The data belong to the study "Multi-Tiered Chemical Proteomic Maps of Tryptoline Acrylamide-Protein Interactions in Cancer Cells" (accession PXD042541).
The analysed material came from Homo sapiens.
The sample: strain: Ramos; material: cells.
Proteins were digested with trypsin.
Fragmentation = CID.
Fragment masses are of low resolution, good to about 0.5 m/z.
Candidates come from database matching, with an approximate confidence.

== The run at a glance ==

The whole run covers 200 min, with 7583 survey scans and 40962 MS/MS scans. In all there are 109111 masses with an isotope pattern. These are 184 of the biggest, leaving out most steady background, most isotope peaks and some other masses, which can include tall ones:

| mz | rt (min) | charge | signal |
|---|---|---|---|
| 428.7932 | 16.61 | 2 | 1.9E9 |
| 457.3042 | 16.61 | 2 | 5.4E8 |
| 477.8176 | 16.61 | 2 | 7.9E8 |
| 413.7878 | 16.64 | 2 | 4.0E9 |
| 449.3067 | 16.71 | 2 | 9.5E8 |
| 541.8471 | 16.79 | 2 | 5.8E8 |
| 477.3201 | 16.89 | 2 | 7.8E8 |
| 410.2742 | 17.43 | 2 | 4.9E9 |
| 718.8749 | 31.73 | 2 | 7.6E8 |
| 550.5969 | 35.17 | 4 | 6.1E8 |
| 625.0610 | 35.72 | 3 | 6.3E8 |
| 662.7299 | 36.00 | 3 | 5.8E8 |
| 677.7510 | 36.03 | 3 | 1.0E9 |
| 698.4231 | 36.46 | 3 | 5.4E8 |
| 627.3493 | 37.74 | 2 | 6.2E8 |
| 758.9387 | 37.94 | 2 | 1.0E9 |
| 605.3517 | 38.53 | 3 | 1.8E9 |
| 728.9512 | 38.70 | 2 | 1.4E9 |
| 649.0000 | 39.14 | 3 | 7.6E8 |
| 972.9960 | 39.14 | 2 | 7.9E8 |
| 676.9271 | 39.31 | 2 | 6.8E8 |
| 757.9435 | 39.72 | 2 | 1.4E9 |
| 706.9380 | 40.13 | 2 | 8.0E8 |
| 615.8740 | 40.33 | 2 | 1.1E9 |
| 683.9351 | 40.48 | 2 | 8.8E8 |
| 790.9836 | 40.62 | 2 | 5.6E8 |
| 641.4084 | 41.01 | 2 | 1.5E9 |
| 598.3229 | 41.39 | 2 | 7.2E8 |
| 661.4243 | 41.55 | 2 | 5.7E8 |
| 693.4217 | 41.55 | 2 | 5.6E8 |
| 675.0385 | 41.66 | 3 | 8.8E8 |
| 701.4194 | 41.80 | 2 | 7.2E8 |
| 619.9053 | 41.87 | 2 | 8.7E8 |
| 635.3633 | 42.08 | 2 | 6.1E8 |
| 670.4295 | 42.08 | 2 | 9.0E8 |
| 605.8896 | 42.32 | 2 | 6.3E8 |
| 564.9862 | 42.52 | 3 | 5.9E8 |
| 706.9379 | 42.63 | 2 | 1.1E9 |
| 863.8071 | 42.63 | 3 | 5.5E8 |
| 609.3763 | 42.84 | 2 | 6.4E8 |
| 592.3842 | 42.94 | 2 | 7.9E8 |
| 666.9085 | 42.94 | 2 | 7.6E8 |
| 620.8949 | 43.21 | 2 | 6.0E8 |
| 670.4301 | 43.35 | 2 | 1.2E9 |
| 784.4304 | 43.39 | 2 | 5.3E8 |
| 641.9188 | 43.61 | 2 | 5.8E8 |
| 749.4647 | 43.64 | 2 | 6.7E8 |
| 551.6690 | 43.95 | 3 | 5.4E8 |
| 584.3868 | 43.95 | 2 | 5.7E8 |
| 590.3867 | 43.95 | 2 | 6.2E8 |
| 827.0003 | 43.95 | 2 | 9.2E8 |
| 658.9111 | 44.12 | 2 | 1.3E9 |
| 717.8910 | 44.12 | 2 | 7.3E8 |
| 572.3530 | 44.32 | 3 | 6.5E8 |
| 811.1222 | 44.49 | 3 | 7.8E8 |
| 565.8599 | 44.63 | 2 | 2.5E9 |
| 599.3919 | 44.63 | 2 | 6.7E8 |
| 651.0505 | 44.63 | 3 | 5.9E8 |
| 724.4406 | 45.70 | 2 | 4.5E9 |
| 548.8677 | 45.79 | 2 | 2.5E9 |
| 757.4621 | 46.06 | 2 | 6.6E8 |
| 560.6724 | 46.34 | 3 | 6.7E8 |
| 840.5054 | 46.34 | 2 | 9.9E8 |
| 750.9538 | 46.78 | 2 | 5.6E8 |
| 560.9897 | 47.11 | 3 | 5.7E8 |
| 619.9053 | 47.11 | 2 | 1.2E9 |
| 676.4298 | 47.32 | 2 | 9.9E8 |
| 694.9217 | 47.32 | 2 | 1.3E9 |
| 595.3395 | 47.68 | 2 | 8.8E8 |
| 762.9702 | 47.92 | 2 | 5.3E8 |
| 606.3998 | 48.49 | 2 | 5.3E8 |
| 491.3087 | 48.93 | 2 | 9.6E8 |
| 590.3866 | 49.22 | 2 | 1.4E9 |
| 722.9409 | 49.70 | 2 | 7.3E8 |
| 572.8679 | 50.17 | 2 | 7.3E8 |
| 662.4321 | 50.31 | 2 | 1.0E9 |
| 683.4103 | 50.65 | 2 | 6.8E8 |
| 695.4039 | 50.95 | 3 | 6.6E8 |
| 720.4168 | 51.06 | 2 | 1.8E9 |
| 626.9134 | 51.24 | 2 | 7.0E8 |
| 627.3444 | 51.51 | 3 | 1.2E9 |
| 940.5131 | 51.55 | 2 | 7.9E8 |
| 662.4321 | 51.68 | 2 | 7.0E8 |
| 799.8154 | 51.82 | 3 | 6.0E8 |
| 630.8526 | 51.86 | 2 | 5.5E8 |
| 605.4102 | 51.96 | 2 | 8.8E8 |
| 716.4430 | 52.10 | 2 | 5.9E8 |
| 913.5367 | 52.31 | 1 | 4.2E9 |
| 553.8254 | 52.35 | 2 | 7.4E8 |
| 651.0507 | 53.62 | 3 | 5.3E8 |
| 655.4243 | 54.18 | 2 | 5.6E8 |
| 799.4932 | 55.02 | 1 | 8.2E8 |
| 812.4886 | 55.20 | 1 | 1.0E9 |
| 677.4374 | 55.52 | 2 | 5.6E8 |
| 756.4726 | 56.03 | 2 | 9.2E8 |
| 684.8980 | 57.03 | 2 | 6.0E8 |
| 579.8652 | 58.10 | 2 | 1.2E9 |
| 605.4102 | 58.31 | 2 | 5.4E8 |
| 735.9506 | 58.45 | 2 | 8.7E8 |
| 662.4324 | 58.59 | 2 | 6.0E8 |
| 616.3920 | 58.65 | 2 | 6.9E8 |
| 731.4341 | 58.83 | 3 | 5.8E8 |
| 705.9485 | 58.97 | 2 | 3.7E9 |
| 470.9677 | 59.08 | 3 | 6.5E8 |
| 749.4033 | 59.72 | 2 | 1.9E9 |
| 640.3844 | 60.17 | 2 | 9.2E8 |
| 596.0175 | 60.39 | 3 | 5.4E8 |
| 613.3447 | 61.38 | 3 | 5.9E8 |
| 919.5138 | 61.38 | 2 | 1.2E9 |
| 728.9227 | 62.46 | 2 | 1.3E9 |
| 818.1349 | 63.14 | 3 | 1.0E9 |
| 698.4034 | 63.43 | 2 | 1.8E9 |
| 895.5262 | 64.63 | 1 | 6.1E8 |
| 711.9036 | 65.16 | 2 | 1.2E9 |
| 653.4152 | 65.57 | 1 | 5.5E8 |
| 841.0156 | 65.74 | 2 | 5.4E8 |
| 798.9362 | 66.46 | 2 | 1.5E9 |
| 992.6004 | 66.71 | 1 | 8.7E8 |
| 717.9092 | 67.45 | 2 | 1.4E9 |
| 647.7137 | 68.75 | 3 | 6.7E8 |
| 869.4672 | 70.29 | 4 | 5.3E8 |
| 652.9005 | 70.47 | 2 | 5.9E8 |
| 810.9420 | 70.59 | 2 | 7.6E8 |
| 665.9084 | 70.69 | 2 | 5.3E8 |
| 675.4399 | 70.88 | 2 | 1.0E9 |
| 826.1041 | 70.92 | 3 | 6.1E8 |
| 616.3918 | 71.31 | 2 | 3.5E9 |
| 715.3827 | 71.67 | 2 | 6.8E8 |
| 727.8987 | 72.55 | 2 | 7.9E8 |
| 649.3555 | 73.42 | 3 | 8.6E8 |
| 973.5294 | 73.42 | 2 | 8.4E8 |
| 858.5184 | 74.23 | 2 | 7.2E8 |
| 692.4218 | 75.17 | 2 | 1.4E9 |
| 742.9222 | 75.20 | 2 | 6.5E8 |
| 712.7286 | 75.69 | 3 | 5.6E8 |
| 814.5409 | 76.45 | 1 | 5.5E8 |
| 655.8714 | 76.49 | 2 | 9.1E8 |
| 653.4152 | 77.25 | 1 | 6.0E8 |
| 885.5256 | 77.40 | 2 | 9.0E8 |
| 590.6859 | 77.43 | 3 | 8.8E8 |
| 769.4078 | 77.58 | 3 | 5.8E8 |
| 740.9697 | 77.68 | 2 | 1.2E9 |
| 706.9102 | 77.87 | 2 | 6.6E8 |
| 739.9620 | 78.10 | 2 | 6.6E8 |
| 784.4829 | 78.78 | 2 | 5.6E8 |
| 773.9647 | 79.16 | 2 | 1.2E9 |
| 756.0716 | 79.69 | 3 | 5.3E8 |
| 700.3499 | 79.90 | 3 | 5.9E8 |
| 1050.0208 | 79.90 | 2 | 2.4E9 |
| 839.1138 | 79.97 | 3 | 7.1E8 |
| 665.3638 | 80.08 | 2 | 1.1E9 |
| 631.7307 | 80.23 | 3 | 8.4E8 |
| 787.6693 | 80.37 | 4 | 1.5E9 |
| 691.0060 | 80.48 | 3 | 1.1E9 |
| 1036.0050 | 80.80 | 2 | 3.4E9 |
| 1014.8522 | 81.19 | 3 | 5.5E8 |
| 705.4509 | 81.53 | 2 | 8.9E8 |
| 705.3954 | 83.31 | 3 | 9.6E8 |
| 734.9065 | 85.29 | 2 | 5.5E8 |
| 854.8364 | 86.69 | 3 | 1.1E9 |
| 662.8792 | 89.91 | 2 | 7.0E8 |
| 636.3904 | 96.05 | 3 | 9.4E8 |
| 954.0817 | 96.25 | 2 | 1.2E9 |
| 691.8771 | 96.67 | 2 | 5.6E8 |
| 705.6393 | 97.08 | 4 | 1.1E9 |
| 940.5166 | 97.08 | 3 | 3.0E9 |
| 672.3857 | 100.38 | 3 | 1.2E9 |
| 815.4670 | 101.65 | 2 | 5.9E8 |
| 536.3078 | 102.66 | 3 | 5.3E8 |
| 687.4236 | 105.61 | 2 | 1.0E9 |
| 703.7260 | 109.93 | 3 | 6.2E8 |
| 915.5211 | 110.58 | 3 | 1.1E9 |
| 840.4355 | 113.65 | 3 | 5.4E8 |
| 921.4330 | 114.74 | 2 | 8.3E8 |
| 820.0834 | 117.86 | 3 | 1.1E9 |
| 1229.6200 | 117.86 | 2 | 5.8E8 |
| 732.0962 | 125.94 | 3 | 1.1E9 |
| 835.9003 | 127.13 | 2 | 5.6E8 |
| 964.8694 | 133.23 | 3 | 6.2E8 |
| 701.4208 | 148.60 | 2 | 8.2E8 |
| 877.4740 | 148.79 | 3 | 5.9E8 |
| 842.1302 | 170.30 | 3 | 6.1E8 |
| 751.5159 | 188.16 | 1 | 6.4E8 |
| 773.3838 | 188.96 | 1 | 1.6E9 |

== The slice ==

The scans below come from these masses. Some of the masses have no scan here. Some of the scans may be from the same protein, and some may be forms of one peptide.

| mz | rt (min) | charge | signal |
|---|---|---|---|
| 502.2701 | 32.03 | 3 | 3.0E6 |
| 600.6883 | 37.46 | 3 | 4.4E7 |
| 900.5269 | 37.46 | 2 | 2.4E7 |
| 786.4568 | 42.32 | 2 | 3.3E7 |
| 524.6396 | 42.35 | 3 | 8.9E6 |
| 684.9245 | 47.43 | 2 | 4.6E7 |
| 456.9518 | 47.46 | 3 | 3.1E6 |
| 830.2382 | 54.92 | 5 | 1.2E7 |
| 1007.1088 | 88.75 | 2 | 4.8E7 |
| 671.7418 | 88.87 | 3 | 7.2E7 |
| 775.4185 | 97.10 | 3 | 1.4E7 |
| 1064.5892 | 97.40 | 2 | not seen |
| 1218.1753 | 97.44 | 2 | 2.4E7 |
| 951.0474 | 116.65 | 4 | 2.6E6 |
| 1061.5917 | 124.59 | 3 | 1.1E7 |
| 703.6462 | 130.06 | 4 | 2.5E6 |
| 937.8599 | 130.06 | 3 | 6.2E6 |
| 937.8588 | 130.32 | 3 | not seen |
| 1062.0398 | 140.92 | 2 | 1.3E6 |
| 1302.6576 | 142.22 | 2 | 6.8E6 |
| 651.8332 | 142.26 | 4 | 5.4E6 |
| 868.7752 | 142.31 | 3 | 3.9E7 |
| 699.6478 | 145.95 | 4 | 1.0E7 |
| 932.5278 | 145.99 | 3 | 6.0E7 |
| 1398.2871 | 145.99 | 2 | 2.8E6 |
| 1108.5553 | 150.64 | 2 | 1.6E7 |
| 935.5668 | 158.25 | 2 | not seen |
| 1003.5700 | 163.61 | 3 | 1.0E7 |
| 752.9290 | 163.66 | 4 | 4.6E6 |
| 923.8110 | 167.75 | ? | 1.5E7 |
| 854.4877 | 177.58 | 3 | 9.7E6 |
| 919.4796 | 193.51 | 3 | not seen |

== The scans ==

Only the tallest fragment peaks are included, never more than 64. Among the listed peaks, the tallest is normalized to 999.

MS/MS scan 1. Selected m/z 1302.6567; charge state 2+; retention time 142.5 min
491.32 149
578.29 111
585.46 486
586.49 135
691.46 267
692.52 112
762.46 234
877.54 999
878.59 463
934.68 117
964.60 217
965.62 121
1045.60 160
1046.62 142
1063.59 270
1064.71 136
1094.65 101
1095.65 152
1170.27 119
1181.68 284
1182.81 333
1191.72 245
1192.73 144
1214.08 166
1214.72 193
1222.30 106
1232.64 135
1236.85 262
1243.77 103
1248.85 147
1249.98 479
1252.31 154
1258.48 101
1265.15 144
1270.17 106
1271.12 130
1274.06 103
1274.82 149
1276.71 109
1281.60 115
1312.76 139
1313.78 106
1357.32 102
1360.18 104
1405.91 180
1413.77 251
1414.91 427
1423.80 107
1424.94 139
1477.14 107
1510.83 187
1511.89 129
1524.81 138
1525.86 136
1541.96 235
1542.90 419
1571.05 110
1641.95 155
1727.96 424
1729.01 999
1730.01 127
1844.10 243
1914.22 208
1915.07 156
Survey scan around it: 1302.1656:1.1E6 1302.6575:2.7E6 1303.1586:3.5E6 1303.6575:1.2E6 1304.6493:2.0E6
Peaks accounted for:
877.54: b6
585.46: y5
878.59: b6+i
1727.96: y15
1181.68: y10
1063.59: b8
691.46: b4
1413.77: y12
1191.72: b9
1541.96: y13
762.46: b5
964.60: b7
1510.83: b12
1045.60: b8-H2O
491.32: b2
1274.82: b10-H2O
1192.73: b9+i
1312.76: y11
1524.81: y13-NH3
1064.71: b8+i
1525.86: y13-NH3+i
586.49: y5+i
1511.89: b12+i
965.62: b7+i
934.68: y8
692.52: b4+i
578.29: b3
1423.80: b11
1313.78: y11+i
1094.65: y9
Top hit: [TMTpro]-GESLADSVQTMSC[Carbamidomethyl]YADVVVLR
Match probability: 99%
Next best: none
Source protein: Multifunctional protein CAD (CAD, P27708)

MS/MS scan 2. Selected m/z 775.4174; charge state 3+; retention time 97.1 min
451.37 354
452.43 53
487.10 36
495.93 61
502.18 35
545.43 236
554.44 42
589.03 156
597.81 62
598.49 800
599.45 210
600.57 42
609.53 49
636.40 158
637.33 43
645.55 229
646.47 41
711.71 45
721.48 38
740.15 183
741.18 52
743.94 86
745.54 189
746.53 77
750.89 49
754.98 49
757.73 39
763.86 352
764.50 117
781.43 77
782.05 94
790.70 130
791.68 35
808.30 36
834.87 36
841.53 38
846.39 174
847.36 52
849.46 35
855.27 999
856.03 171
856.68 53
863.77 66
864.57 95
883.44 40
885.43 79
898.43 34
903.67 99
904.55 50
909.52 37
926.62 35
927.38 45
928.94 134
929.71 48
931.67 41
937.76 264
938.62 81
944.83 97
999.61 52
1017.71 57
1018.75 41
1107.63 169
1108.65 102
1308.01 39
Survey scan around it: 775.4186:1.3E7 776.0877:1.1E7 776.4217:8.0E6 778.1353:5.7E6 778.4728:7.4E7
Peaks accounted for:
855.27: b14-H2O^2
598.49: y2
451.37: y1
937.76: b15^2
545.43: b8-H2O^2
645.55: b10-H2O^2
599.45: y2+i
745.54: y3
740.15: b12^2
1107.63: b8
636.40: b3
589.03: b9-H2O^2
790.70: b13^2
1108.65: b8+i
903.67: y5
743.94: y11-H2O^2
781.43: b13-H2O^2
746.53: y3+i
1017.71: y6
999.61: y6-H2O
904.55: y5+i
609.53: y8^2
637.33: b3+i
554.44: b8^2
1018.75: y6+i
909.52: y14^2
Top hit: [TMTpro]-DSEPSSTVSLNGTFFK[TMTpro]
Match probability: 99%
Next best: none
Source protein: Transcription termination factor 2 (TTF2, Q9UNY4)

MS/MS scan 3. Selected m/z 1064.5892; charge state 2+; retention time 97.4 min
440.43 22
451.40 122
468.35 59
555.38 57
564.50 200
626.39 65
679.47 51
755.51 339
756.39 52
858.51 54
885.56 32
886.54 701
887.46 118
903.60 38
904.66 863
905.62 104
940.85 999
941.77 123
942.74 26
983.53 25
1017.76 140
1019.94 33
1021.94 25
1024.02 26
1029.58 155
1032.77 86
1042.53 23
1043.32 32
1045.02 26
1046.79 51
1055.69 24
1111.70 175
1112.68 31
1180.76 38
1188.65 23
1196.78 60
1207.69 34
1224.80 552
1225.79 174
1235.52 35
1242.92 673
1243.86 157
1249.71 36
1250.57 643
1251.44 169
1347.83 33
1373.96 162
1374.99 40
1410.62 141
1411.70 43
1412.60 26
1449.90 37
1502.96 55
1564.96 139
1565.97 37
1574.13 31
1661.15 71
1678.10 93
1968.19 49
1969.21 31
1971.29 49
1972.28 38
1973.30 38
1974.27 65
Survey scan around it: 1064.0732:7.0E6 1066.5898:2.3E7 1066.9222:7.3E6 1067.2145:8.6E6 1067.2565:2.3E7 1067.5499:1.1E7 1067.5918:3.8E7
Peaks accounted for:
904.66: y5
886.54: b5
1242.92: y8
1224.80: b8
755.51: b4
564.50: y2
1111.70: b7
1225.79: b8+i
1373.96: y9
1243.86: y8+i
1017.76: y6
1564.96: b11
451.40: y1
887.46: b5+i
905.62: y5+i
1678.10: b12
626.39: b3
1196.78: a8
468.35: b1
555.38: b2
1502.96: y10
858.51: a5
756.39: b4+i
679.47: y3
1374.99: y9+i
1449.90: b10
1565.97: b11+i
1207.69: b8-NH3
1574.13: y11
1112.68: b7+i
983.53: b6
1055.69: p-H2O^2
440.43: a1
Top hit: [TMTpro]-YSAEMPQLPQDLK[TMTpro]
Match probability: 99%
Next best: none
Source protein: DNA polymerase alpha catalytic subunit (POLA1, P09884)

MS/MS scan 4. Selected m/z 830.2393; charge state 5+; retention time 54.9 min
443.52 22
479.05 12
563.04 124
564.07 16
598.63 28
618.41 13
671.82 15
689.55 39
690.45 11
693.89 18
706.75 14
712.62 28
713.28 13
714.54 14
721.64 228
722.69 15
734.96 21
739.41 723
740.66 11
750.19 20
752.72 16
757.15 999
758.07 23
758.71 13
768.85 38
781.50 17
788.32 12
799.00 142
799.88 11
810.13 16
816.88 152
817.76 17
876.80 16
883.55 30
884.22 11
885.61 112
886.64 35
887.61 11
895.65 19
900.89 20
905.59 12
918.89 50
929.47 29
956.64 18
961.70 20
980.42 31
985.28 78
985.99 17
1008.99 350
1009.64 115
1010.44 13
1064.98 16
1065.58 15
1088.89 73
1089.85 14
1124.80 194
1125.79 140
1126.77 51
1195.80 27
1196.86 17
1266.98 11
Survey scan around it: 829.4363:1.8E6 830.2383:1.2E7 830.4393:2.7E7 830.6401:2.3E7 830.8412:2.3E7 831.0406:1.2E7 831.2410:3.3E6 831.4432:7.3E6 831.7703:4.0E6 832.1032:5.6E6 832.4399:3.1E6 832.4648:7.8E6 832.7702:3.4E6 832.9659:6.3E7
Peaks accounted for:
1008.99: b27^3
1124.80: y12
1125.79: y12+i
563.04: y12^2
1009.64: y11-H2O
885.61: y9
886.64: y9+i
712.62: b4-H2O
598.63: y13^2
1195.80: y13
443.52: y9^2
1196.86: y13+i
1010.44: y11-H2O+i
Top hit: [TMTpro]-SLPQGHFQERPETHSVPAPGGPAAQAAPAAPGLSLGEGR
Match probability: 90%
Next best: none
Source protein: Transcription termination factor 2 (TTF2, Q9UNY4)

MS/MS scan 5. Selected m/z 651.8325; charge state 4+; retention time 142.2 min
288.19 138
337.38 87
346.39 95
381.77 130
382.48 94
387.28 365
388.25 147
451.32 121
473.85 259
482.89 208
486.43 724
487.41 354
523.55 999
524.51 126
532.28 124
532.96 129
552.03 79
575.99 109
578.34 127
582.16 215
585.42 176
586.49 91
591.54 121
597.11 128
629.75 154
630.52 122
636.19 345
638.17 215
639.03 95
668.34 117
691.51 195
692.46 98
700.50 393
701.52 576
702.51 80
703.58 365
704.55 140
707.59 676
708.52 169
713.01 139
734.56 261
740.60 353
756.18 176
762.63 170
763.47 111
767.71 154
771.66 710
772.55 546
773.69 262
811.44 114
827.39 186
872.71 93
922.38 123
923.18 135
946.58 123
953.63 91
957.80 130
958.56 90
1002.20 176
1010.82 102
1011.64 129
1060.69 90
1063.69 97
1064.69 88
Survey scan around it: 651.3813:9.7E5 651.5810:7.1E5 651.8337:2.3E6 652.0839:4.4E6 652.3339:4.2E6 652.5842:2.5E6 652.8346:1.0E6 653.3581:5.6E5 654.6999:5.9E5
Same neutral mass as scan 1, in a different charge state and at about the same time. Shared peaks include that scan's b3, b4, b8 and y5.
Peaks accounted for:
486.43: y4
771.66: y7 or y13^2
707.59: y12^2
700.50: y6
387.28: y3
703.58: b11-H2O^2
691.51: b4
756.18: b12^2
585.42: y5
762.63: b5 or y13-H2O^2
288.19: y2
957.80: y17^2
578.34: b3
922.38: y16^2
946.58: b7-H2O
591.54: y10^2
1010.82: b16^2
692.46: b4+i
1063.69: b8
Top hit: [TMTpro]-GESLADSVQTMSC[Carbamidomethyl]YADVVVLR
Match probability: 99%
Next best: none
Source protein: Multifunctional protein CAD (CAD, P27708)

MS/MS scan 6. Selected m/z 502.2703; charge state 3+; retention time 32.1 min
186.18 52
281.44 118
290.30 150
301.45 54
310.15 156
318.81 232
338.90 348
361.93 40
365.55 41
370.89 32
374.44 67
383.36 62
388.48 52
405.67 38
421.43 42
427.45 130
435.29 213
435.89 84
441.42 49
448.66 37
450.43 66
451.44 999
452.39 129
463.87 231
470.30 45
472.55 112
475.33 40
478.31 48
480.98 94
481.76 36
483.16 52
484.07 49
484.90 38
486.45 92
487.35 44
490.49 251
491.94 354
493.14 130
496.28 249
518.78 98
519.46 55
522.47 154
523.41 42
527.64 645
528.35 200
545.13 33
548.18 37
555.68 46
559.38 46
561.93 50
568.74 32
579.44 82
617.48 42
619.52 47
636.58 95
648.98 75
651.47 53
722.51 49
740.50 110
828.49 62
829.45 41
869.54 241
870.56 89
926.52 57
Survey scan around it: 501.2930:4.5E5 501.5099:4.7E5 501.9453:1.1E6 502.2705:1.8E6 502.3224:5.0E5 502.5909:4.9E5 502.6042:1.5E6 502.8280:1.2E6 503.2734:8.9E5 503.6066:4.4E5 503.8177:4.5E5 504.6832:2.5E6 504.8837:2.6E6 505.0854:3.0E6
Peaks accounted for:
451.44: y1
527.64: b9^2
496.28: b4
869.54: b7
318.81: y3^2
463.87: b8^2
435.29: b7^2
290.30: y2^2
452.39: y1+i
740.50: b6
518.78: b9-H2O^2
636.58: y3
870.56: b7+i
579.44: y2
648.98: y8^2
383.36: y4^2
926.52: b8
722.51: b6-H2O
478.31: b4-H2O
619.52: y3-NH3
370.89: b6^2
Top hit: AHWTPFEGQK[TMTpro]
Match probability: 99%
Next best: none
Source protein: Multifunctional protein CAD (CAD, P27708)

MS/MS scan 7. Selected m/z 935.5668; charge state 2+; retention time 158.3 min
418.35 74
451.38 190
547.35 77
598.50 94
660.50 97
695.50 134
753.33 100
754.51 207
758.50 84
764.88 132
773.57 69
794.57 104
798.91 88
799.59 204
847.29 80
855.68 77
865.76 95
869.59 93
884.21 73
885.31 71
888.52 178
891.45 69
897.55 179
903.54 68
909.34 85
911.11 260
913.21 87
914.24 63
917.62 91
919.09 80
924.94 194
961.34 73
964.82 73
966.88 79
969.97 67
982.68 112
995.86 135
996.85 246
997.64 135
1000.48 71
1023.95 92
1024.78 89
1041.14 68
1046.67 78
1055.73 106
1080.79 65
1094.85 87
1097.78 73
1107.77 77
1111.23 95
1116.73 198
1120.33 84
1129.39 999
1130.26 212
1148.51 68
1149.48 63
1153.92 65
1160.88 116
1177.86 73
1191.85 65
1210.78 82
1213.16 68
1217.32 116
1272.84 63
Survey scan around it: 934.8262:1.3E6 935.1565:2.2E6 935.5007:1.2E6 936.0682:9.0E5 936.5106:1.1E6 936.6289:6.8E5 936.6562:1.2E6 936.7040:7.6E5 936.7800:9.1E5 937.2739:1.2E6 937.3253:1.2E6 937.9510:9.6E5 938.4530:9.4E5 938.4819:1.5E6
Peaks accounted for:
754.51: y4
1116.73: b7
451.38: y1
888.52: b5
982.68: y6
660.50: b3
598.50: y2
869.59: y5
1210.78: y8
418.35: b1
1097.78: y7
773.57: b4
1272.84: b9
Top hit: [TMTpro]-LLEIDIDGVFK[TMTpro]
Match probability: 99%
Next best: none
Source protein: DNA polymerase alpha catalytic subunit (POLA1, P09884)

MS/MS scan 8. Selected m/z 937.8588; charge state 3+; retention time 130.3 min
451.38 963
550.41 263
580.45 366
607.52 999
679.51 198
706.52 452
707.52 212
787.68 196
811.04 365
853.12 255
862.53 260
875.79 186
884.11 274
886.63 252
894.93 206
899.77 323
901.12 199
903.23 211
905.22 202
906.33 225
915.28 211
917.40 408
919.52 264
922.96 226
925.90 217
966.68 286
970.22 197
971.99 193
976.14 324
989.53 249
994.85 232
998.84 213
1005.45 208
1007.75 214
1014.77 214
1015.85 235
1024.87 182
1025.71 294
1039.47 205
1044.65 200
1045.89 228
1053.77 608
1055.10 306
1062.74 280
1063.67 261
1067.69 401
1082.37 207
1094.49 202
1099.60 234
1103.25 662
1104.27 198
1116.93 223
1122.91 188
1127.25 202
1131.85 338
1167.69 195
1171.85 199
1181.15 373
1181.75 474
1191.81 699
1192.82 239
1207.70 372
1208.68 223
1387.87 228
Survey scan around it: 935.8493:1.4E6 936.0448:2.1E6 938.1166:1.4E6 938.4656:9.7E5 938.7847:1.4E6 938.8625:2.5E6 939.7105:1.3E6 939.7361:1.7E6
Peaks accounted for:
607.52: y3
451.38: y1
1191.81: b8
1103.25: b19^2
1053.77: b18^2
706.52: y4
1181.15: b21^2
811.04: y14^2
1131.85: b20^2
966.68: b16-H2O^2
1062.74: b7
550.41: y2
862.53: y6
853.12: b13^2
989.53: y17^2 or y8-NH3
1192.82: b8+i
1387.87: b10
707.52: y4+i
1044.65: b7-H2O or b18-H2O^2
787.68: y5-H2O
875.79: y15^2
Top hit: [TMTpro]-VIMGEEVEPVGLM[Oxidation]TGSGVVGVK[TMTpro]
Match probability: 90%
Next best: [TMTpro]-VIM[Oxidation]GEEVEPVGLMTGSGVVGVK[TMTpro] (10%)
Source protein: Multifunctional protein CAD (CAD, P27708)

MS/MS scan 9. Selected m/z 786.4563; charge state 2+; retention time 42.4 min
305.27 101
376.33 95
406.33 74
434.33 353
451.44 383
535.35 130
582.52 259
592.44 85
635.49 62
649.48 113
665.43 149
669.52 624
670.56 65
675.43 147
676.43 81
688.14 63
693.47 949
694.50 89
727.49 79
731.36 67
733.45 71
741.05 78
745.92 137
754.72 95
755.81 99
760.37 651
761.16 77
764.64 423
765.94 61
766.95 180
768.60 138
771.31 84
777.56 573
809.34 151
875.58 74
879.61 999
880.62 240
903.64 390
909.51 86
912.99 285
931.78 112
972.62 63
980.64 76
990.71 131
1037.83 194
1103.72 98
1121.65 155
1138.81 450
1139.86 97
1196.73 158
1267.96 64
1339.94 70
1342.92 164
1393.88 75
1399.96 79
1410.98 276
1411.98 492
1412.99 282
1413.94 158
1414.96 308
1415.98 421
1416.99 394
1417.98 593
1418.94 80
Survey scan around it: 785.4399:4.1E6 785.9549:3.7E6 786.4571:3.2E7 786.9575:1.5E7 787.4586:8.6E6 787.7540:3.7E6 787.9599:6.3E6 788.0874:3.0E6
Peaks accounted for:
879.61: y5
693.47: b4
669.52: y3
777.56: p-H2O^2
1138.81: y8
903.64: b6
451.44: y1
434.33: b1
582.52: y2
880.62: y5+i
1037.83: y7
1121.65: b8
675.43: b4-H2O
990.71: b7
535.35: b2
1103.72: b8-H2O
1139.86: y8+i
694.50: b4+i
592.44: b3
676.43: b4-H2O+i
980.64: y6
875.58: a6
406.33: a1
670.56: y3+i
972.62: b7-H2O
Top hit: [TMTpro]-ETGTPISMK[TMTpro]
Match probability: 99%
Next best: none
Source protein: DNA polymerase alpha catalytic subunit (POLA1, P09884)

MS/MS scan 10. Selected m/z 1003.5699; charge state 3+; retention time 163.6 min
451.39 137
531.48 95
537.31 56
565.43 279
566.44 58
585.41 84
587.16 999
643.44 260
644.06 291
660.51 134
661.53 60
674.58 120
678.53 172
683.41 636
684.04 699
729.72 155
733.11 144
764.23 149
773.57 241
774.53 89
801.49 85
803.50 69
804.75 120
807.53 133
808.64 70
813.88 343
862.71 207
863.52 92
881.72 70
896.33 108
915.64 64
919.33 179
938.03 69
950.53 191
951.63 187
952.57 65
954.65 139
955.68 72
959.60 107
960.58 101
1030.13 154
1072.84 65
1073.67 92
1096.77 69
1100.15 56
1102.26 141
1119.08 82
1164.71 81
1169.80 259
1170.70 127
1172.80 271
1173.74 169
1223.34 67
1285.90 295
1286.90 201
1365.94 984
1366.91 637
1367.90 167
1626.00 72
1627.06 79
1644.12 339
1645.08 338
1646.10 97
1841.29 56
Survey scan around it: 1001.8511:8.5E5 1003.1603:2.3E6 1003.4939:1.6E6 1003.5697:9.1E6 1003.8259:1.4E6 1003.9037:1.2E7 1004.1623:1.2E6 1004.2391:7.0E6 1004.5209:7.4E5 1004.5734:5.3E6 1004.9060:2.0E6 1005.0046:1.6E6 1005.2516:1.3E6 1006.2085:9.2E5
Peaks accounted for:
587.16: b8^2
1365.94: y9
1366.91: y9+i
683.41: y9^2
813.88: b13-H2O^2
1644.12: b13
1645.08: b13+i
1285.90: b9
565.43: y2
1172.80: b8
1169.80: y7
773.57: b4
862.71: y13^2
1286.90: b9+i
919.33: y14^2
678.53: y3
1173.74: b8+i
729.72: b11^2
764.23: b12-H2O^2
733.11: y10^2
954.65: y5
451.39: y1
660.51: b3
807.53: y4
1170.70: y7+i
959.60: b6 or y15-H2O^2
531.48: b2
1073.67: b7
774.53: b4+i
585.41: y7^2
1119.08: y18^2
1627.06: b13-NH3
1626.00: b13-H2O
955.68: y5+i
808.64: y4+i
566.44: y2+i
Top hit: [TMTpro]-LIEIGENVLN[Deamidated]GSVPVSQFEINK[TMTpro]
Match probability: 90%
Next best: none
Source protein: DNA polymerase alpha catalytic subunit (POLA1, P09884)

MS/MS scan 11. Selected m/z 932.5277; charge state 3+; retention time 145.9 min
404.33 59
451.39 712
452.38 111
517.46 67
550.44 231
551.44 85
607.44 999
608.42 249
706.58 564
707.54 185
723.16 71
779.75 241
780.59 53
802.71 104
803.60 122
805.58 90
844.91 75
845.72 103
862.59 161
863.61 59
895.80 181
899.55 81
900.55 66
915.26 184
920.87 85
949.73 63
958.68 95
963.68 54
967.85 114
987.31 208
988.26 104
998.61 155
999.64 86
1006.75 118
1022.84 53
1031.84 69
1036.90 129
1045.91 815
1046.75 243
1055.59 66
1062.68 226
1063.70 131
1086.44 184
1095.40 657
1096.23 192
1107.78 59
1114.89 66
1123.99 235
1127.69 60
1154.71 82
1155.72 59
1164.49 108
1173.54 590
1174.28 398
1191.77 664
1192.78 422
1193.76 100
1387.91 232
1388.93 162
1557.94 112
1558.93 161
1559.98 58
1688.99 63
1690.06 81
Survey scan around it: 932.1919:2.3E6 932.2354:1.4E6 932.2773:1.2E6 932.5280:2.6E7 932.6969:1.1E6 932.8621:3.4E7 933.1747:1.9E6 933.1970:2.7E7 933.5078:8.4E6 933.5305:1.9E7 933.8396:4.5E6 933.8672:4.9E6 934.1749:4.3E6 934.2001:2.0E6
Against scan 8, this peptide measures about 15.99 Da lighter. Shared peaks include scan 8's b7, b8, b10, y1, y2, y3, y4 and y6. Moved by the same mass, divided by the ion's charge: scan 8's b13^2 to 844.91, b19^2 to 1095.40, b20^2 to 1123.99, b21^2 to 1173.54.
Peaks accounted for:
607.44: y3
1045.91: b18^2 or y18^2
451.39: y1
1191.77: b8
1095.40: b19^2
1173.54: b21^2
706.58: y4
1192.78: b8+i
608.42: y3+i
779.75: b12^2
1123.99: b20^2
1387.91: b10
550.44: y2
1062.68: b7
987.31: b17-H2O^2
707.54: y4+i
915.26: b15-H2O^2
1086.44: b19-H2O^2
895.80: b14^2
1388.93: b10+i
862.59: y6
1063.70: b7+i
1006.75: y8
967.85: b16^2
1557.94: b12
452.38: y1+i
1164.49: b21-H2O^2
958.68: b16-H2O^2
805.58: y5
551.44: y2+i
1690.06: b13+i
844.91: b13^2
723.16: b11^2
517.46: b2
1114.89: b20-H2O^2
1688.99: b13
949.73: y7
1107.78: y9
863.61: y6+i
404.33: b1
963.68: b6
Top hit: [TMTpro]-VIMGEEVEPVGLMTGSGVVGVK[TMTpro]
Match probability: 99%
Next best: none
Source protein: Multifunctional protein CAD (CAD, P27708)

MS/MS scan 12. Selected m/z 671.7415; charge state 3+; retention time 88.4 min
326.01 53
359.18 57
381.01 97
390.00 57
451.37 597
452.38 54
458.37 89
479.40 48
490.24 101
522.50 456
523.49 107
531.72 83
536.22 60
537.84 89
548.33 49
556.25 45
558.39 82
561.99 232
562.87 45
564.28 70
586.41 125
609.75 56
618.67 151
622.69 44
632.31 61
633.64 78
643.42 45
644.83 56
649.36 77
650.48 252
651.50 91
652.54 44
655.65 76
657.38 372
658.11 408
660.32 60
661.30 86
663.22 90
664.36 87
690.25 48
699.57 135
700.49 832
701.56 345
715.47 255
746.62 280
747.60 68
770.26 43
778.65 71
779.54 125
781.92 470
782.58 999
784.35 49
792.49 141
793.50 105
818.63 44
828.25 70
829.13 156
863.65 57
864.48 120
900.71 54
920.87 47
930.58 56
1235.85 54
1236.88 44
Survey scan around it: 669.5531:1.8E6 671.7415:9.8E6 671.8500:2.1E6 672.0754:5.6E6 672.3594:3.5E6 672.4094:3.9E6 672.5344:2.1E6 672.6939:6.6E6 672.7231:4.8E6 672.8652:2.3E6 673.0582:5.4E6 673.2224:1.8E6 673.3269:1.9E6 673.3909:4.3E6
Peaks accounted for:
700.49: b4
451.37: y1
781.92: b12^2
522.50: y2
657.38: y9^2
701.56: b4+i
746.62: b11^2
650.48: y3
561.99: b8^2
618.67: b9^2
779.54: b5-H2O
523.49: y2+i
490.24: b2
651.50: y3+i
778.65: y4
1235.85: b9
452.38: y1+i
1236.88: b9+i
Top hit: [TMTpro]-GQPLPPDLLQQAK[TMTpro]
Match probability: 99%
Next best: none
Source protein: Multifunctional protein CAD (CAD, P27708)

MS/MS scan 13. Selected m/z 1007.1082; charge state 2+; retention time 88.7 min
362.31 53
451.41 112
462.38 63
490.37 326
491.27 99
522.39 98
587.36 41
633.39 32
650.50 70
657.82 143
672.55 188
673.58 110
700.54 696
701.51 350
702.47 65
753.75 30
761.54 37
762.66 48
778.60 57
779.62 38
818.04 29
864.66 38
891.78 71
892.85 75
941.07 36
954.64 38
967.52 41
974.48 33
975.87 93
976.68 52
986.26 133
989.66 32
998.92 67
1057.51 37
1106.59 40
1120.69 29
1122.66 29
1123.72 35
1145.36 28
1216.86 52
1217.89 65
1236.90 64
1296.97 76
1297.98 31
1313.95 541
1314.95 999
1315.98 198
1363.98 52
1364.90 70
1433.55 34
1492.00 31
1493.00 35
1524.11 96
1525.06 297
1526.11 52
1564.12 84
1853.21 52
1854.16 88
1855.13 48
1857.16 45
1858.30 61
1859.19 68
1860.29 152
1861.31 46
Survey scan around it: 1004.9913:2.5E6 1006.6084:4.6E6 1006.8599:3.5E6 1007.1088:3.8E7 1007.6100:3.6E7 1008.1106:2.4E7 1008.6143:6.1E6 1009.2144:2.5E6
The same neutral mass as scan 12, at another charge and at about the same time. Shared peaks include scan 12's b2, b4, y1, y2, y3, y4 and y9^2.
Peaks accounted for:
700.54: b4
1313.95: y9
701.51: b4+i
490.37: b2
672.55: a4
657.82: y9^2
451.41: y1
491.27: b2+i
522.39: y2
1524.11: y11
891.78: y5
650.50: y3
1217.89: b9-H2O
462.38: a2
778.60: y4
362.31: b1
1216.86: y8
1363.98: b10
762.66: y11^2
587.36: b3
761.54: y4-NH3
1493.00: b11+i
633.39: y3-NH3
1492.00: b11
1122.66: b8
Top hit: [TMTpro]-GQPLPPDLLQQAK[TMTpro]
Match probability: 99%
Next best: none
Source protein: Multifunctional protein CAD (CAD, P27708)

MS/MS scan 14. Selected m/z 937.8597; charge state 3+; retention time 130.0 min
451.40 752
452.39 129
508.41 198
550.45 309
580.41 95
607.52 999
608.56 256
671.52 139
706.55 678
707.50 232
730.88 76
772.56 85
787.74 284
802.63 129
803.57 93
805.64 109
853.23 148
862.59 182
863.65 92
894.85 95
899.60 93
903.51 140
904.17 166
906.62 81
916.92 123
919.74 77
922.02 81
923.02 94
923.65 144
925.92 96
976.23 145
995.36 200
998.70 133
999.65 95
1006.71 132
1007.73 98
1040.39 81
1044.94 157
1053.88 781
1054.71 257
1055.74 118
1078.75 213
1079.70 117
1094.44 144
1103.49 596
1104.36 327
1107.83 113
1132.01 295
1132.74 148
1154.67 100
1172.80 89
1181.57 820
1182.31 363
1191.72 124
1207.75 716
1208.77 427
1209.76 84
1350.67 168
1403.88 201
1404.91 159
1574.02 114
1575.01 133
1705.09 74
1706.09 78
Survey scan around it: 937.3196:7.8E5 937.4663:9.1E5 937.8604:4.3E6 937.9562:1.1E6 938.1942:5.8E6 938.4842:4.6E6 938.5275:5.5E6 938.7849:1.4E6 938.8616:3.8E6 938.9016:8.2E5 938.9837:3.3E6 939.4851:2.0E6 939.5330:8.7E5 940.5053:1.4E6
The same precursor as scan 8 and at about the same time. A modification may sit on another residue here, which would move the fragments between the two sites. Shared peaks include scan 8's b19^2, b20^2, b21^2, y1, y2, y3, y4 and y6.
Peaks accounted for:
607.52: y3
1181.57: b21^2
1053.88: b18^2
451.40: y1
1207.75: b8
706.55: y4
1103.49: b19^2
1208.77: b8+i
550.45: y2
1132.01: b20^2
787.74: b12^2
608.56: y3+i
707.50: y4+i
1078.75: b7
1403.88: b10
862.59: y6
1404.91: b10+i
853.23: b13^2
903.51: b14^2
1575.01: b12+i
1006.71: y8
452.39: y1+i
1079.70: b7+i
1574.02: b12
1107.83: y9
805.64: y5
1007.73: y8+i
923.02: b15-H2O^2
863.65: y6+i
1706.09: b13+i
730.88: b11^2
1705.09: b13
Top hit: [TMTpro]-VIM[Oxidation]GEEVEPVGLMTGSGVVGVK[TMTpro]
Match probability: 99%
Next best: none
Source protein: Multifunctional protein CAD (CAD, P27708)

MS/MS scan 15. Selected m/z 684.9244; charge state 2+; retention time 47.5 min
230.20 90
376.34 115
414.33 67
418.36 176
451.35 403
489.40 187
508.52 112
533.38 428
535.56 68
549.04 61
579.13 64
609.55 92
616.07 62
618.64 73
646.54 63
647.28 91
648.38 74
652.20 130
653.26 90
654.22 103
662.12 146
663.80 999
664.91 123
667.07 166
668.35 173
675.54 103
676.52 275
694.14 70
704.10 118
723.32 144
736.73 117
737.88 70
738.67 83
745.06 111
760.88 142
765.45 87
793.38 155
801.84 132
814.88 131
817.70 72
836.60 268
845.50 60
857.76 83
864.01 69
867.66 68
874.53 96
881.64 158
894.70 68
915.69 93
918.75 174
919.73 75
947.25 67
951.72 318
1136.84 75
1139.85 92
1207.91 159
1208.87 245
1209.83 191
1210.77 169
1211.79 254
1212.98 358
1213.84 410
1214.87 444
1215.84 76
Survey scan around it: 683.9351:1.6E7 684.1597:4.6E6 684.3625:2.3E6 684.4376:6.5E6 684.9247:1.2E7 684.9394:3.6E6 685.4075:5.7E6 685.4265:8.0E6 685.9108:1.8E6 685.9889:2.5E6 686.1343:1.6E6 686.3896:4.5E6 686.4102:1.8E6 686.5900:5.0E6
Peaks accounted for:
533.38: b2
451.35: y1
951.72: y6
836.60: y5
418.36: b1
918.75: b6
723.32: y4
508.52: y2
609.55: y3
919.73: b6+i
618.64: a3
646.54: b3
Top hit: [TMTpro]-IDLNTGK[TMTpro]
Match probability: 98%
Next best: none
Source protein: DNA polymerase alpha catalytic subunit (POLA1, P09884)

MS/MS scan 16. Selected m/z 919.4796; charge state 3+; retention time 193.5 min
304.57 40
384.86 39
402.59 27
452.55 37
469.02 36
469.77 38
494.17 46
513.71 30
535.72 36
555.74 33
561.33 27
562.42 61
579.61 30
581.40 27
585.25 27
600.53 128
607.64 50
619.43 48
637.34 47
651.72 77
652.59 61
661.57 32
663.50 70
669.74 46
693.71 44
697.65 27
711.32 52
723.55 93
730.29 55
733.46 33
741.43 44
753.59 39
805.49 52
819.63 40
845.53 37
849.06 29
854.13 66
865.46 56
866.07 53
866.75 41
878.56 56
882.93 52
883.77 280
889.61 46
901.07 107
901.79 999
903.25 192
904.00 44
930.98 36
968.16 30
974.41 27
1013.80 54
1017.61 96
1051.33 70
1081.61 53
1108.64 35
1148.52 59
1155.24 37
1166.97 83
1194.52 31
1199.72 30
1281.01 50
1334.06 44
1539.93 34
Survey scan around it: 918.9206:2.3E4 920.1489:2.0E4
Peaks accounted for:
903.25: b16^2
600.53: b10^2
1017.61: b18^2
723.55: y7
1081.61: b20^2
1155.24: b21^2
1199.72: b10
968.16: b17^2
Top hit: [TMTpro]-LAGADVVLGVEMTSTGEVAGFGESR
Match probability: 60%
Next best: none
Source protein: Multifunctional protein CAD (CAD, P27708), if the peptide is right

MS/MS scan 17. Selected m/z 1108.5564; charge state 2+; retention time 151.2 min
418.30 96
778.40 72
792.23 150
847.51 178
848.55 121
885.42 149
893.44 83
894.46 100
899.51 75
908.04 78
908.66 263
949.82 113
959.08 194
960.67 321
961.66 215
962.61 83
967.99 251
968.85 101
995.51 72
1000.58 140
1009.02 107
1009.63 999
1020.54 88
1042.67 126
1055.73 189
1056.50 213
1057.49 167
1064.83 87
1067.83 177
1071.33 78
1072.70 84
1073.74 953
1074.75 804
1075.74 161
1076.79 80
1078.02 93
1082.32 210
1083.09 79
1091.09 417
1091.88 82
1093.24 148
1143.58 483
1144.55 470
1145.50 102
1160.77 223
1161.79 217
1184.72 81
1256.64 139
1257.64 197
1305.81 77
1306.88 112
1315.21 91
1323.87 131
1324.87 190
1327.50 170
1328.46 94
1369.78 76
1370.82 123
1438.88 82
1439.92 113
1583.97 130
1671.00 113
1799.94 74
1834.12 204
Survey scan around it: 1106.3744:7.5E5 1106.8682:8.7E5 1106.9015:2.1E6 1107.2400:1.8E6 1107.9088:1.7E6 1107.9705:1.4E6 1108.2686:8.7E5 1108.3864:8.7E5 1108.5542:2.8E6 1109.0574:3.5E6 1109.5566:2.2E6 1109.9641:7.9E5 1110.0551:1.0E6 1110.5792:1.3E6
Peaks accounted for: no assignments
Top hit: no reliable match

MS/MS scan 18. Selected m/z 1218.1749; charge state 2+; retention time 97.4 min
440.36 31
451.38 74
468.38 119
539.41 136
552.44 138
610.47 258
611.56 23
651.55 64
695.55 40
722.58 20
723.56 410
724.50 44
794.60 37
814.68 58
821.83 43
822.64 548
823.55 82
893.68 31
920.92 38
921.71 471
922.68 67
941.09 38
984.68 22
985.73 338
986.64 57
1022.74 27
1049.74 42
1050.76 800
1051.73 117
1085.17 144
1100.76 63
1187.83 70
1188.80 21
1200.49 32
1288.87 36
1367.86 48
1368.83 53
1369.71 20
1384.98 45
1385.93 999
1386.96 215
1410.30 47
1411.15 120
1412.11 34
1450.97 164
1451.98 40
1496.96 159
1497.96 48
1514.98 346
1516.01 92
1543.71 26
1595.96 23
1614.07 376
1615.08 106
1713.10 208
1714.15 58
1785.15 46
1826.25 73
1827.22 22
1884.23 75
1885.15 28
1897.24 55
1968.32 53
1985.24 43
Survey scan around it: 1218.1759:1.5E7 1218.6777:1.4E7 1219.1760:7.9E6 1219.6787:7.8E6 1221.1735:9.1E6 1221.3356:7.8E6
Peaks accounted for:
1385.93: y10
1050.76: b7
822.64: b5
921.71: b6
723.56: b4
1614.07: y12
1514.98: y11
985.73: y6
610.47: b3
1386.96: y10+i
1713.10: y13
1450.97: b11
1496.96: y11-H2O
552.44: y2
539.41: b2
468.38: b1
1051.73: b7+i
1615.08: y12+i
1516.01: y11+i
823.55: b5+i
1884.23: b15
451.38: y1
1826.25: y14
1187.83: y8
922.68: b6+i
651.55: y3
1100.76: y7
1714.15: y13+i
814.68: y4
986.64: y6+i
1897.24: y15
1368.83: y10-NH3
1367.86: y10-H2O
1785.15: b14
724.50: b4+i
1985.24: b16
695.55: a4
1451.98: b11+i
794.60: a5
1288.87: y9
893.68: a6
440.36: a1
1885.15: b15+i
1022.74: a7
1595.96: y12-H2O
611.56: b3+i
1827.22: y14+i
984.68: y16^2
1188.80: y8+i
1369.71: y10-NH3+i
Top hit: [TMTpro]-YAALVVEPTSDGNYVTK[TMTpro]
Match probability: 99%
Next best: none
Source protein: DNA polymerase alpha catalytic subunit (POLA1, P09884)

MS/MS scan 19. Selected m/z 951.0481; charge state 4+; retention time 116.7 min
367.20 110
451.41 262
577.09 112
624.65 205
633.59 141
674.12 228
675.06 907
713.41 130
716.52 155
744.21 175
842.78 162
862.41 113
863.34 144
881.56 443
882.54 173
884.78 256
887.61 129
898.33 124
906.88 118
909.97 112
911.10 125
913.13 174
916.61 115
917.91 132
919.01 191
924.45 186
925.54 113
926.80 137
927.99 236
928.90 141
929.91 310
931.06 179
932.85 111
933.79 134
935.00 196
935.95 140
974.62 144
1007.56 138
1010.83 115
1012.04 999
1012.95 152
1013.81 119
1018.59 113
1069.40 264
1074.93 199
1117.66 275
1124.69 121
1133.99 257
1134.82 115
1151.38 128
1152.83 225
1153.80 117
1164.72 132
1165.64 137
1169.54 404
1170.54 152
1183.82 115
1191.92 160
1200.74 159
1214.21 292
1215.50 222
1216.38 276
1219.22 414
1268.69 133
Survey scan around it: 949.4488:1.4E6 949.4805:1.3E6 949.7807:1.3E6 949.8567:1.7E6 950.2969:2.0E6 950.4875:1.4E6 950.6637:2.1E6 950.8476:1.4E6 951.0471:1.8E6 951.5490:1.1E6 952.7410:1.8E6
Peaks accounted for:
1012.04: y13^2
675.06: y13^3
881.56: b5
1219.22: y17^2
1169.54: y16^2
929.91: b15-H2O^2
1069.40: y14^2
451.41: y1
1133.99: y15^2
1152.83: y7
882.54: b5+i
842.78: y9^2
716.52: y3
1268.69: y18^2
1164.72: b8
713.41: y14^3
1153.80: y7+i
577.09: y7^2
Top hit: [TMTpro]-SLESC[Carbamidomethyl]PGETVVAEDPAGLK[TMTpro]VPLLLHQK[TMTpro] selected as M+1
Match probability: 99%
Next best: none
Source protein: Transcription termination factor 2 (TTF2, Q9UNY4)

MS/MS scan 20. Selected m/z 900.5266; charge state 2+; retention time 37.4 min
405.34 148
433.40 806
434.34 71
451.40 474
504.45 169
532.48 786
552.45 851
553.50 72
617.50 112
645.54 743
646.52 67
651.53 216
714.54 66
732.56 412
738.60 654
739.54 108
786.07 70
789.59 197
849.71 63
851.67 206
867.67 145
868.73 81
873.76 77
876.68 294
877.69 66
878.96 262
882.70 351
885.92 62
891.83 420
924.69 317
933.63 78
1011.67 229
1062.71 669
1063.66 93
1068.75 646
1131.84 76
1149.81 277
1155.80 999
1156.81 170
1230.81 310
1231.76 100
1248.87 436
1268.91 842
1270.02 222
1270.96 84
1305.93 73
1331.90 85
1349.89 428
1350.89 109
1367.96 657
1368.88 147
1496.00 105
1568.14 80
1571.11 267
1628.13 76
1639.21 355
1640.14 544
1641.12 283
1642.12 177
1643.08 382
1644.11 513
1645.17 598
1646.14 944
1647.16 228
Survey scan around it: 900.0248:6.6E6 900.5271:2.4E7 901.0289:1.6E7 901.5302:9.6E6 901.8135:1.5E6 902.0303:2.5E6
Peaks accounted for:
1155.80: y9
552.45: y2
1268.91: y10
433.40: b1
532.48: b2
645.54: b3
1062.71: b8
1367.96: y11
738.60: y4
1068.75: y8
451.40: y1
1248.87: b10
1349.89: b11
891.83: p-H2O^2
732.56: b4
924.69: y6
1230.81: b10-H2O
876.68: b6
1149.81: b9
1011.67: y7
1270.02: y10+i
651.53: y3
789.59: b5
1156.81: y9+i
504.45: a2
405.34: a1
1368.88: y11+i
867.67: y5
617.50: a3
739.54: y4+i
1063.66: b8+i
1331.90: b11-H2O
868.73: y5+i
933.63: b7
1131.84: b9-H2O
553.50: y2+i
646.52: b3+i
714.54: b4-H2O
877.69: b6+i
849.71: y5-H2O
Top hit: [TMTpro]-QVLSGSGESVTK[TMTpro]
Match probability: 99%
Next best: none
Source protein: Transcription termination factor 2 (TTF2, Q9UNY4)

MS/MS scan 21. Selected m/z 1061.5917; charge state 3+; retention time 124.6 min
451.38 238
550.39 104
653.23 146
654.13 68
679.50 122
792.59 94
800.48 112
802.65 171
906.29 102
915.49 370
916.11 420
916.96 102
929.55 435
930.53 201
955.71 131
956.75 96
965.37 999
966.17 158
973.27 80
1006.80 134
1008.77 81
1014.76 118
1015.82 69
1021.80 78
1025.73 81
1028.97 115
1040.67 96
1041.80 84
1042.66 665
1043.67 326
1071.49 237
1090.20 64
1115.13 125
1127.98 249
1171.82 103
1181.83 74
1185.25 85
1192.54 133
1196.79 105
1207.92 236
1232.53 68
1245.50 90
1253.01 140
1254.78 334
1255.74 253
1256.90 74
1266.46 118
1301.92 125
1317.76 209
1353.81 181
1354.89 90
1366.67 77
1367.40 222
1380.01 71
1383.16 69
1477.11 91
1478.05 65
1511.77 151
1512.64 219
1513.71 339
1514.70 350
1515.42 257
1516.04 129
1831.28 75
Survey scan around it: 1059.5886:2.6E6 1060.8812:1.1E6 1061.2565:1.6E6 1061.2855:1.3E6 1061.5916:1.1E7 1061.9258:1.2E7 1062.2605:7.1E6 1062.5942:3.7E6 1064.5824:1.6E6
Peaks accounted for:
965.37: y11^2
1042.66: b6
929.55: b5
915.49: y10^2
1254.78: b8
1043.67: b6+i
1255.74: b8+i
1127.98: y14^2
451.38: y1
1071.49: y13^2
930.53: b5+i
1353.81: b9
802.65: y8^2
1253.01: b16^2
1006.80: b12^2
1192.54: y15^2
955.71: y5
679.50: y3
800.48: b4
550.39: y2
1171.82: y7
956.75: y5+i
792.59: y4
1354.89: b9+i
1366.67: b18^2
1383.16: y18^2
Top hit: [TMTpro]-NYAFEIPDVPEK[TMTpro]SEYLEVK[TMTpro]
Match probability: 99%
Next best: none
Source protein: DNA polymerase alpha catalytic subunit (POLA1, P09884)

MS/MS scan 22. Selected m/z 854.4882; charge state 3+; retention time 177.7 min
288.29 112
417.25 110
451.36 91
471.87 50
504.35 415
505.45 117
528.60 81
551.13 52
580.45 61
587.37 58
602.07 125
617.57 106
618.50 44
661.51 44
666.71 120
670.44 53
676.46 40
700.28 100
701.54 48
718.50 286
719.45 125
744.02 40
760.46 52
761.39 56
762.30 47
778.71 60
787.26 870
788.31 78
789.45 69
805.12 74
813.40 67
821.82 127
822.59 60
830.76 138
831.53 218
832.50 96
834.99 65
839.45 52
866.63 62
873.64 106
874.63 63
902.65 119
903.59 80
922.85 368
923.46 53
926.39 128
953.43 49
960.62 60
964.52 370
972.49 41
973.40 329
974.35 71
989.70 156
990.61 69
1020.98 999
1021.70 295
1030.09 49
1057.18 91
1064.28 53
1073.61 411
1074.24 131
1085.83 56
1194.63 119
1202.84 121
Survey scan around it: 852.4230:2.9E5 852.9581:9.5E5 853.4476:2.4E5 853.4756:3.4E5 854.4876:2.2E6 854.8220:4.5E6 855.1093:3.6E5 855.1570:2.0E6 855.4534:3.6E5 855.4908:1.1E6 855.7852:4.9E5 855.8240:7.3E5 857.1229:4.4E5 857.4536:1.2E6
Peaks accounted for:
1020.98: b17-H2O^2
787.26: b12^2
504.35: y4
922.85: b15^2
973.40: b16^2
718.50: y6
831.53: y7
989.70: y9
830.76: b13^2
821.82: b13-H2O^2
719.45: y6+i
602.07: b9^2
1202.84: b9
666.71: b10^2
902.65: y8
1194.63: b20^2
505.45: y4+i
288.29: y2
417.25: y3
873.64: b6
617.57: y5
832.50: y7+i
903.59: y8+i
990.61: y9+i
874.63: b6+i
960.62: b7
1064.28: b18-H2O^2
760.46: b5
701.54: y6-NH3
618.50: y5+i
661.51: b4
Top hit: [TMTpro]-GEGLVLSLEEQLSALTLSELR
Match probability: 99%
Next best: none
Source protein: Transcription termination factor 2 (TTF2, Q9UNY4)

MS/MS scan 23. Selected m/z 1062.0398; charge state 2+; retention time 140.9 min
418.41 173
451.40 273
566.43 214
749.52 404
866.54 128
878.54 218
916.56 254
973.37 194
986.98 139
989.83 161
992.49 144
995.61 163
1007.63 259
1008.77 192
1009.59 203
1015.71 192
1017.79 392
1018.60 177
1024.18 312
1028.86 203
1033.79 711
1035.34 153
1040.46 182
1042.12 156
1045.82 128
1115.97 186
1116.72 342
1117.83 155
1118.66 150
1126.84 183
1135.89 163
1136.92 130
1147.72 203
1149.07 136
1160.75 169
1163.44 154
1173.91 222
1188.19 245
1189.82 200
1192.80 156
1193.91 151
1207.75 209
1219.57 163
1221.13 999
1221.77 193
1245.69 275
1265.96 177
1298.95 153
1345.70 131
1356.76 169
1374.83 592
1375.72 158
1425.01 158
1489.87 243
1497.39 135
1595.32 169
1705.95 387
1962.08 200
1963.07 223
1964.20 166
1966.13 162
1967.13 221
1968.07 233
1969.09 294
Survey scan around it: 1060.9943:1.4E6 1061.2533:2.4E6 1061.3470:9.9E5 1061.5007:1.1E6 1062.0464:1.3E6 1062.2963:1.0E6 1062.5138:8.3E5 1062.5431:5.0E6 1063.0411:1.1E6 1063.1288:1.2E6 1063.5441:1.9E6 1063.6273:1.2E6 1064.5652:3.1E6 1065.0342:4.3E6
Peaks accounted for:
1374.83: y11
749.52: b4
1705.95: y14
1116.72: y9
1245.69: y10
1007.63: b6
916.56: y7
1489.87: y12
878.54: b5
1207.75: b8
1008.77: b6+i
1015.71: y8
418.41: b1
1356.76: y11-H2O
1375.72: y11+i
1117.83: y9+i
Top hit: [TMTpro]-LSEDEETVYNVFFAR
Match probability: 99%
Next best: none
Source protein: Transcription termination factor 2 (TTF2, Q9UNY4)

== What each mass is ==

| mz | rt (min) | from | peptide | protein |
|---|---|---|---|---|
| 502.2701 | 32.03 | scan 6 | AHWTPFEGQK[TMTpro] | CAD |
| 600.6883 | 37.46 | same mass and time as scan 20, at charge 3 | [TMTpro]-QVLSGSGESVTK[TMTpro] | TTF2 |
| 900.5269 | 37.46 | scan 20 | [TMTpro]-QVLSGSGESVTK[TMTpro] | TTF2 |
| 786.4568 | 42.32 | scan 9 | [TMTpro]-ETGTPISMK[TMTpro] | POLA1 |
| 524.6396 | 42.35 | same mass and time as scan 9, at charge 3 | [TMTpro]-ETGTPISMK[TMTpro] | POLA1 |
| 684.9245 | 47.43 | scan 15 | [TMTpro]-IDLNTGK[TMTpro] | POLA1 |
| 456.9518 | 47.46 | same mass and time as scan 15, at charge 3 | [TMTpro]-IDLNTGK[TMTpro] | POLA1 |
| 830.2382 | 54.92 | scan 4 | [TMTpro]-SLPQGHFQERPETHSVPAPGGPAAQAAPAAPGLSLGEGR | TTF2 |
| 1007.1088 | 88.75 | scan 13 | [TMTpro]-GQPLPPDLLQQAK[TMTpro] | CAD |
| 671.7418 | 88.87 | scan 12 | [TMTpro]-GQPLPPDLLQQAK[TMTpro] | CAD |
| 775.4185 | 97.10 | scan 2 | [TMTpro]-DSEPSSTVSLNGTFFK[TMTpro] | TTF2 |
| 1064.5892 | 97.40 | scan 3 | [TMTpro]-YSAEMPQLPQDLK[TMTpro] | POLA1 |
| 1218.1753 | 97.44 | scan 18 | [TMTpro]-YAALVVEPTSDGNYVTK[TMTpro] | POLA1 |
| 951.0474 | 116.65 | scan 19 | [TMTpro]-SLESC[Carbamidomethyl]PGETVVAEDPAGLK[TMTpro]VPLLLHQK[TMTpro] selected as M+1 | TTF2 |
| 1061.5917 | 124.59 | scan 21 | [TMTpro]-NYAFEIPDVPEK[TMTpro]SEYLEVK[TMTpro] | POLA1 |
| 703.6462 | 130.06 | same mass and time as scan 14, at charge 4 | [TMTpro]-VIM[Oxidation]GEEVEPVGLMTGSGVVGVK[TMTpro] | CAD |
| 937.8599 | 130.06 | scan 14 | [TMTpro]-VIM[Oxidation]GEEVEPVGLMTGSGVVGVK[TMTpro] | CAD |
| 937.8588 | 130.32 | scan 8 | [TMTpro]-VIMGEEVEPVGLM[Oxidation]TGSGVVGVK[TMTpro] (site uncertain) | CAD |
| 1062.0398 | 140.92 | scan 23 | [TMTpro]-LSEDEETVYNVFFAR | TTF2 |
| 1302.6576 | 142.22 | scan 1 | [TMTpro]-GESLADSVQTMSC[Carbamidomethyl]YADVVVLR | CAD |
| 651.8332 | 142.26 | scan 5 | [TMTpro]-GESLADSVQTMSC[Carbamidomethyl]YADVVVLR | CAD |
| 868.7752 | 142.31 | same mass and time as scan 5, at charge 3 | [TMTpro]-GESLADSVQTMSC[Carbamidomethyl]YADVVVLR | CAD |
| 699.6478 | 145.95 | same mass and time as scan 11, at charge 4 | [TMTpro]-VIMGEEVEPVGLMTGSGVVGVK[TMTpro] | CAD |
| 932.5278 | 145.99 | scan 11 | [TMTpro]-VIMGEEVEPVGLMTGSGVVGVK[TMTpro] | CAD |
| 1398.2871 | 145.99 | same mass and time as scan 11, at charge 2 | [TMTpro]-VIMGEEVEPVGLMTGSGVVGVK[TMTpro] | CAD |
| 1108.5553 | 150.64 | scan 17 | unassigned | - |
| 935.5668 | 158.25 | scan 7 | [TMTpro]-LLEIDIDGVFK[TMTpro] | POLA1 |
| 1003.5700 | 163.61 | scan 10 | [TMTpro]-LIEIGENVLN[Deamidated]GSVPVSQFEINK[TMTpro] | POLA1 |
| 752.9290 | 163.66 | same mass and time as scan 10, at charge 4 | [TMTpro]-LIEIGENVLN[Deamidated]GSVPVSQFEINK[TMTpro] | POLA1 |
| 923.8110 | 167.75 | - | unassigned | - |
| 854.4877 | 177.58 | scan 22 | [TMTpro]-GEGLVLSLEEQLSALTLSELR | TTF2 |
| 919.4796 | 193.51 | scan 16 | [TMTpro]-LAGADVVLGVEMTSTGEVAGFGESR (uncertain) | CAD, if the peptide is right |

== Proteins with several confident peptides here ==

- Scans 1, 5, 6, 8, 11, 12, 13 and 14: 4 peptides of Multifunctional protein CAD (CAD, P27708). These scans cover residues 855-867, 1241-1262, 1769-1778 and 2004-2024 of its 2225 residues. Scan 16 may belong here too.
- Scans 2, 4, 19, 20, 22 and 23: 6 peptides of Transcription termination factor 2 (TTF2, Q9UNY4). These scans cover residues 307-345, 549-575, 847-861, 944-980 and 1139-1150 of its 1162 residues.
- Scans 3, 7, 9, 10, 15, 18 and 21: 7 peptides of DNA polymerase alpha catalytic subunit (POLA1, P09884). These scans cover residues 396-411, 438-469, 1035-1045, 1055-1071 and 1116-1137 of its 1462 residues.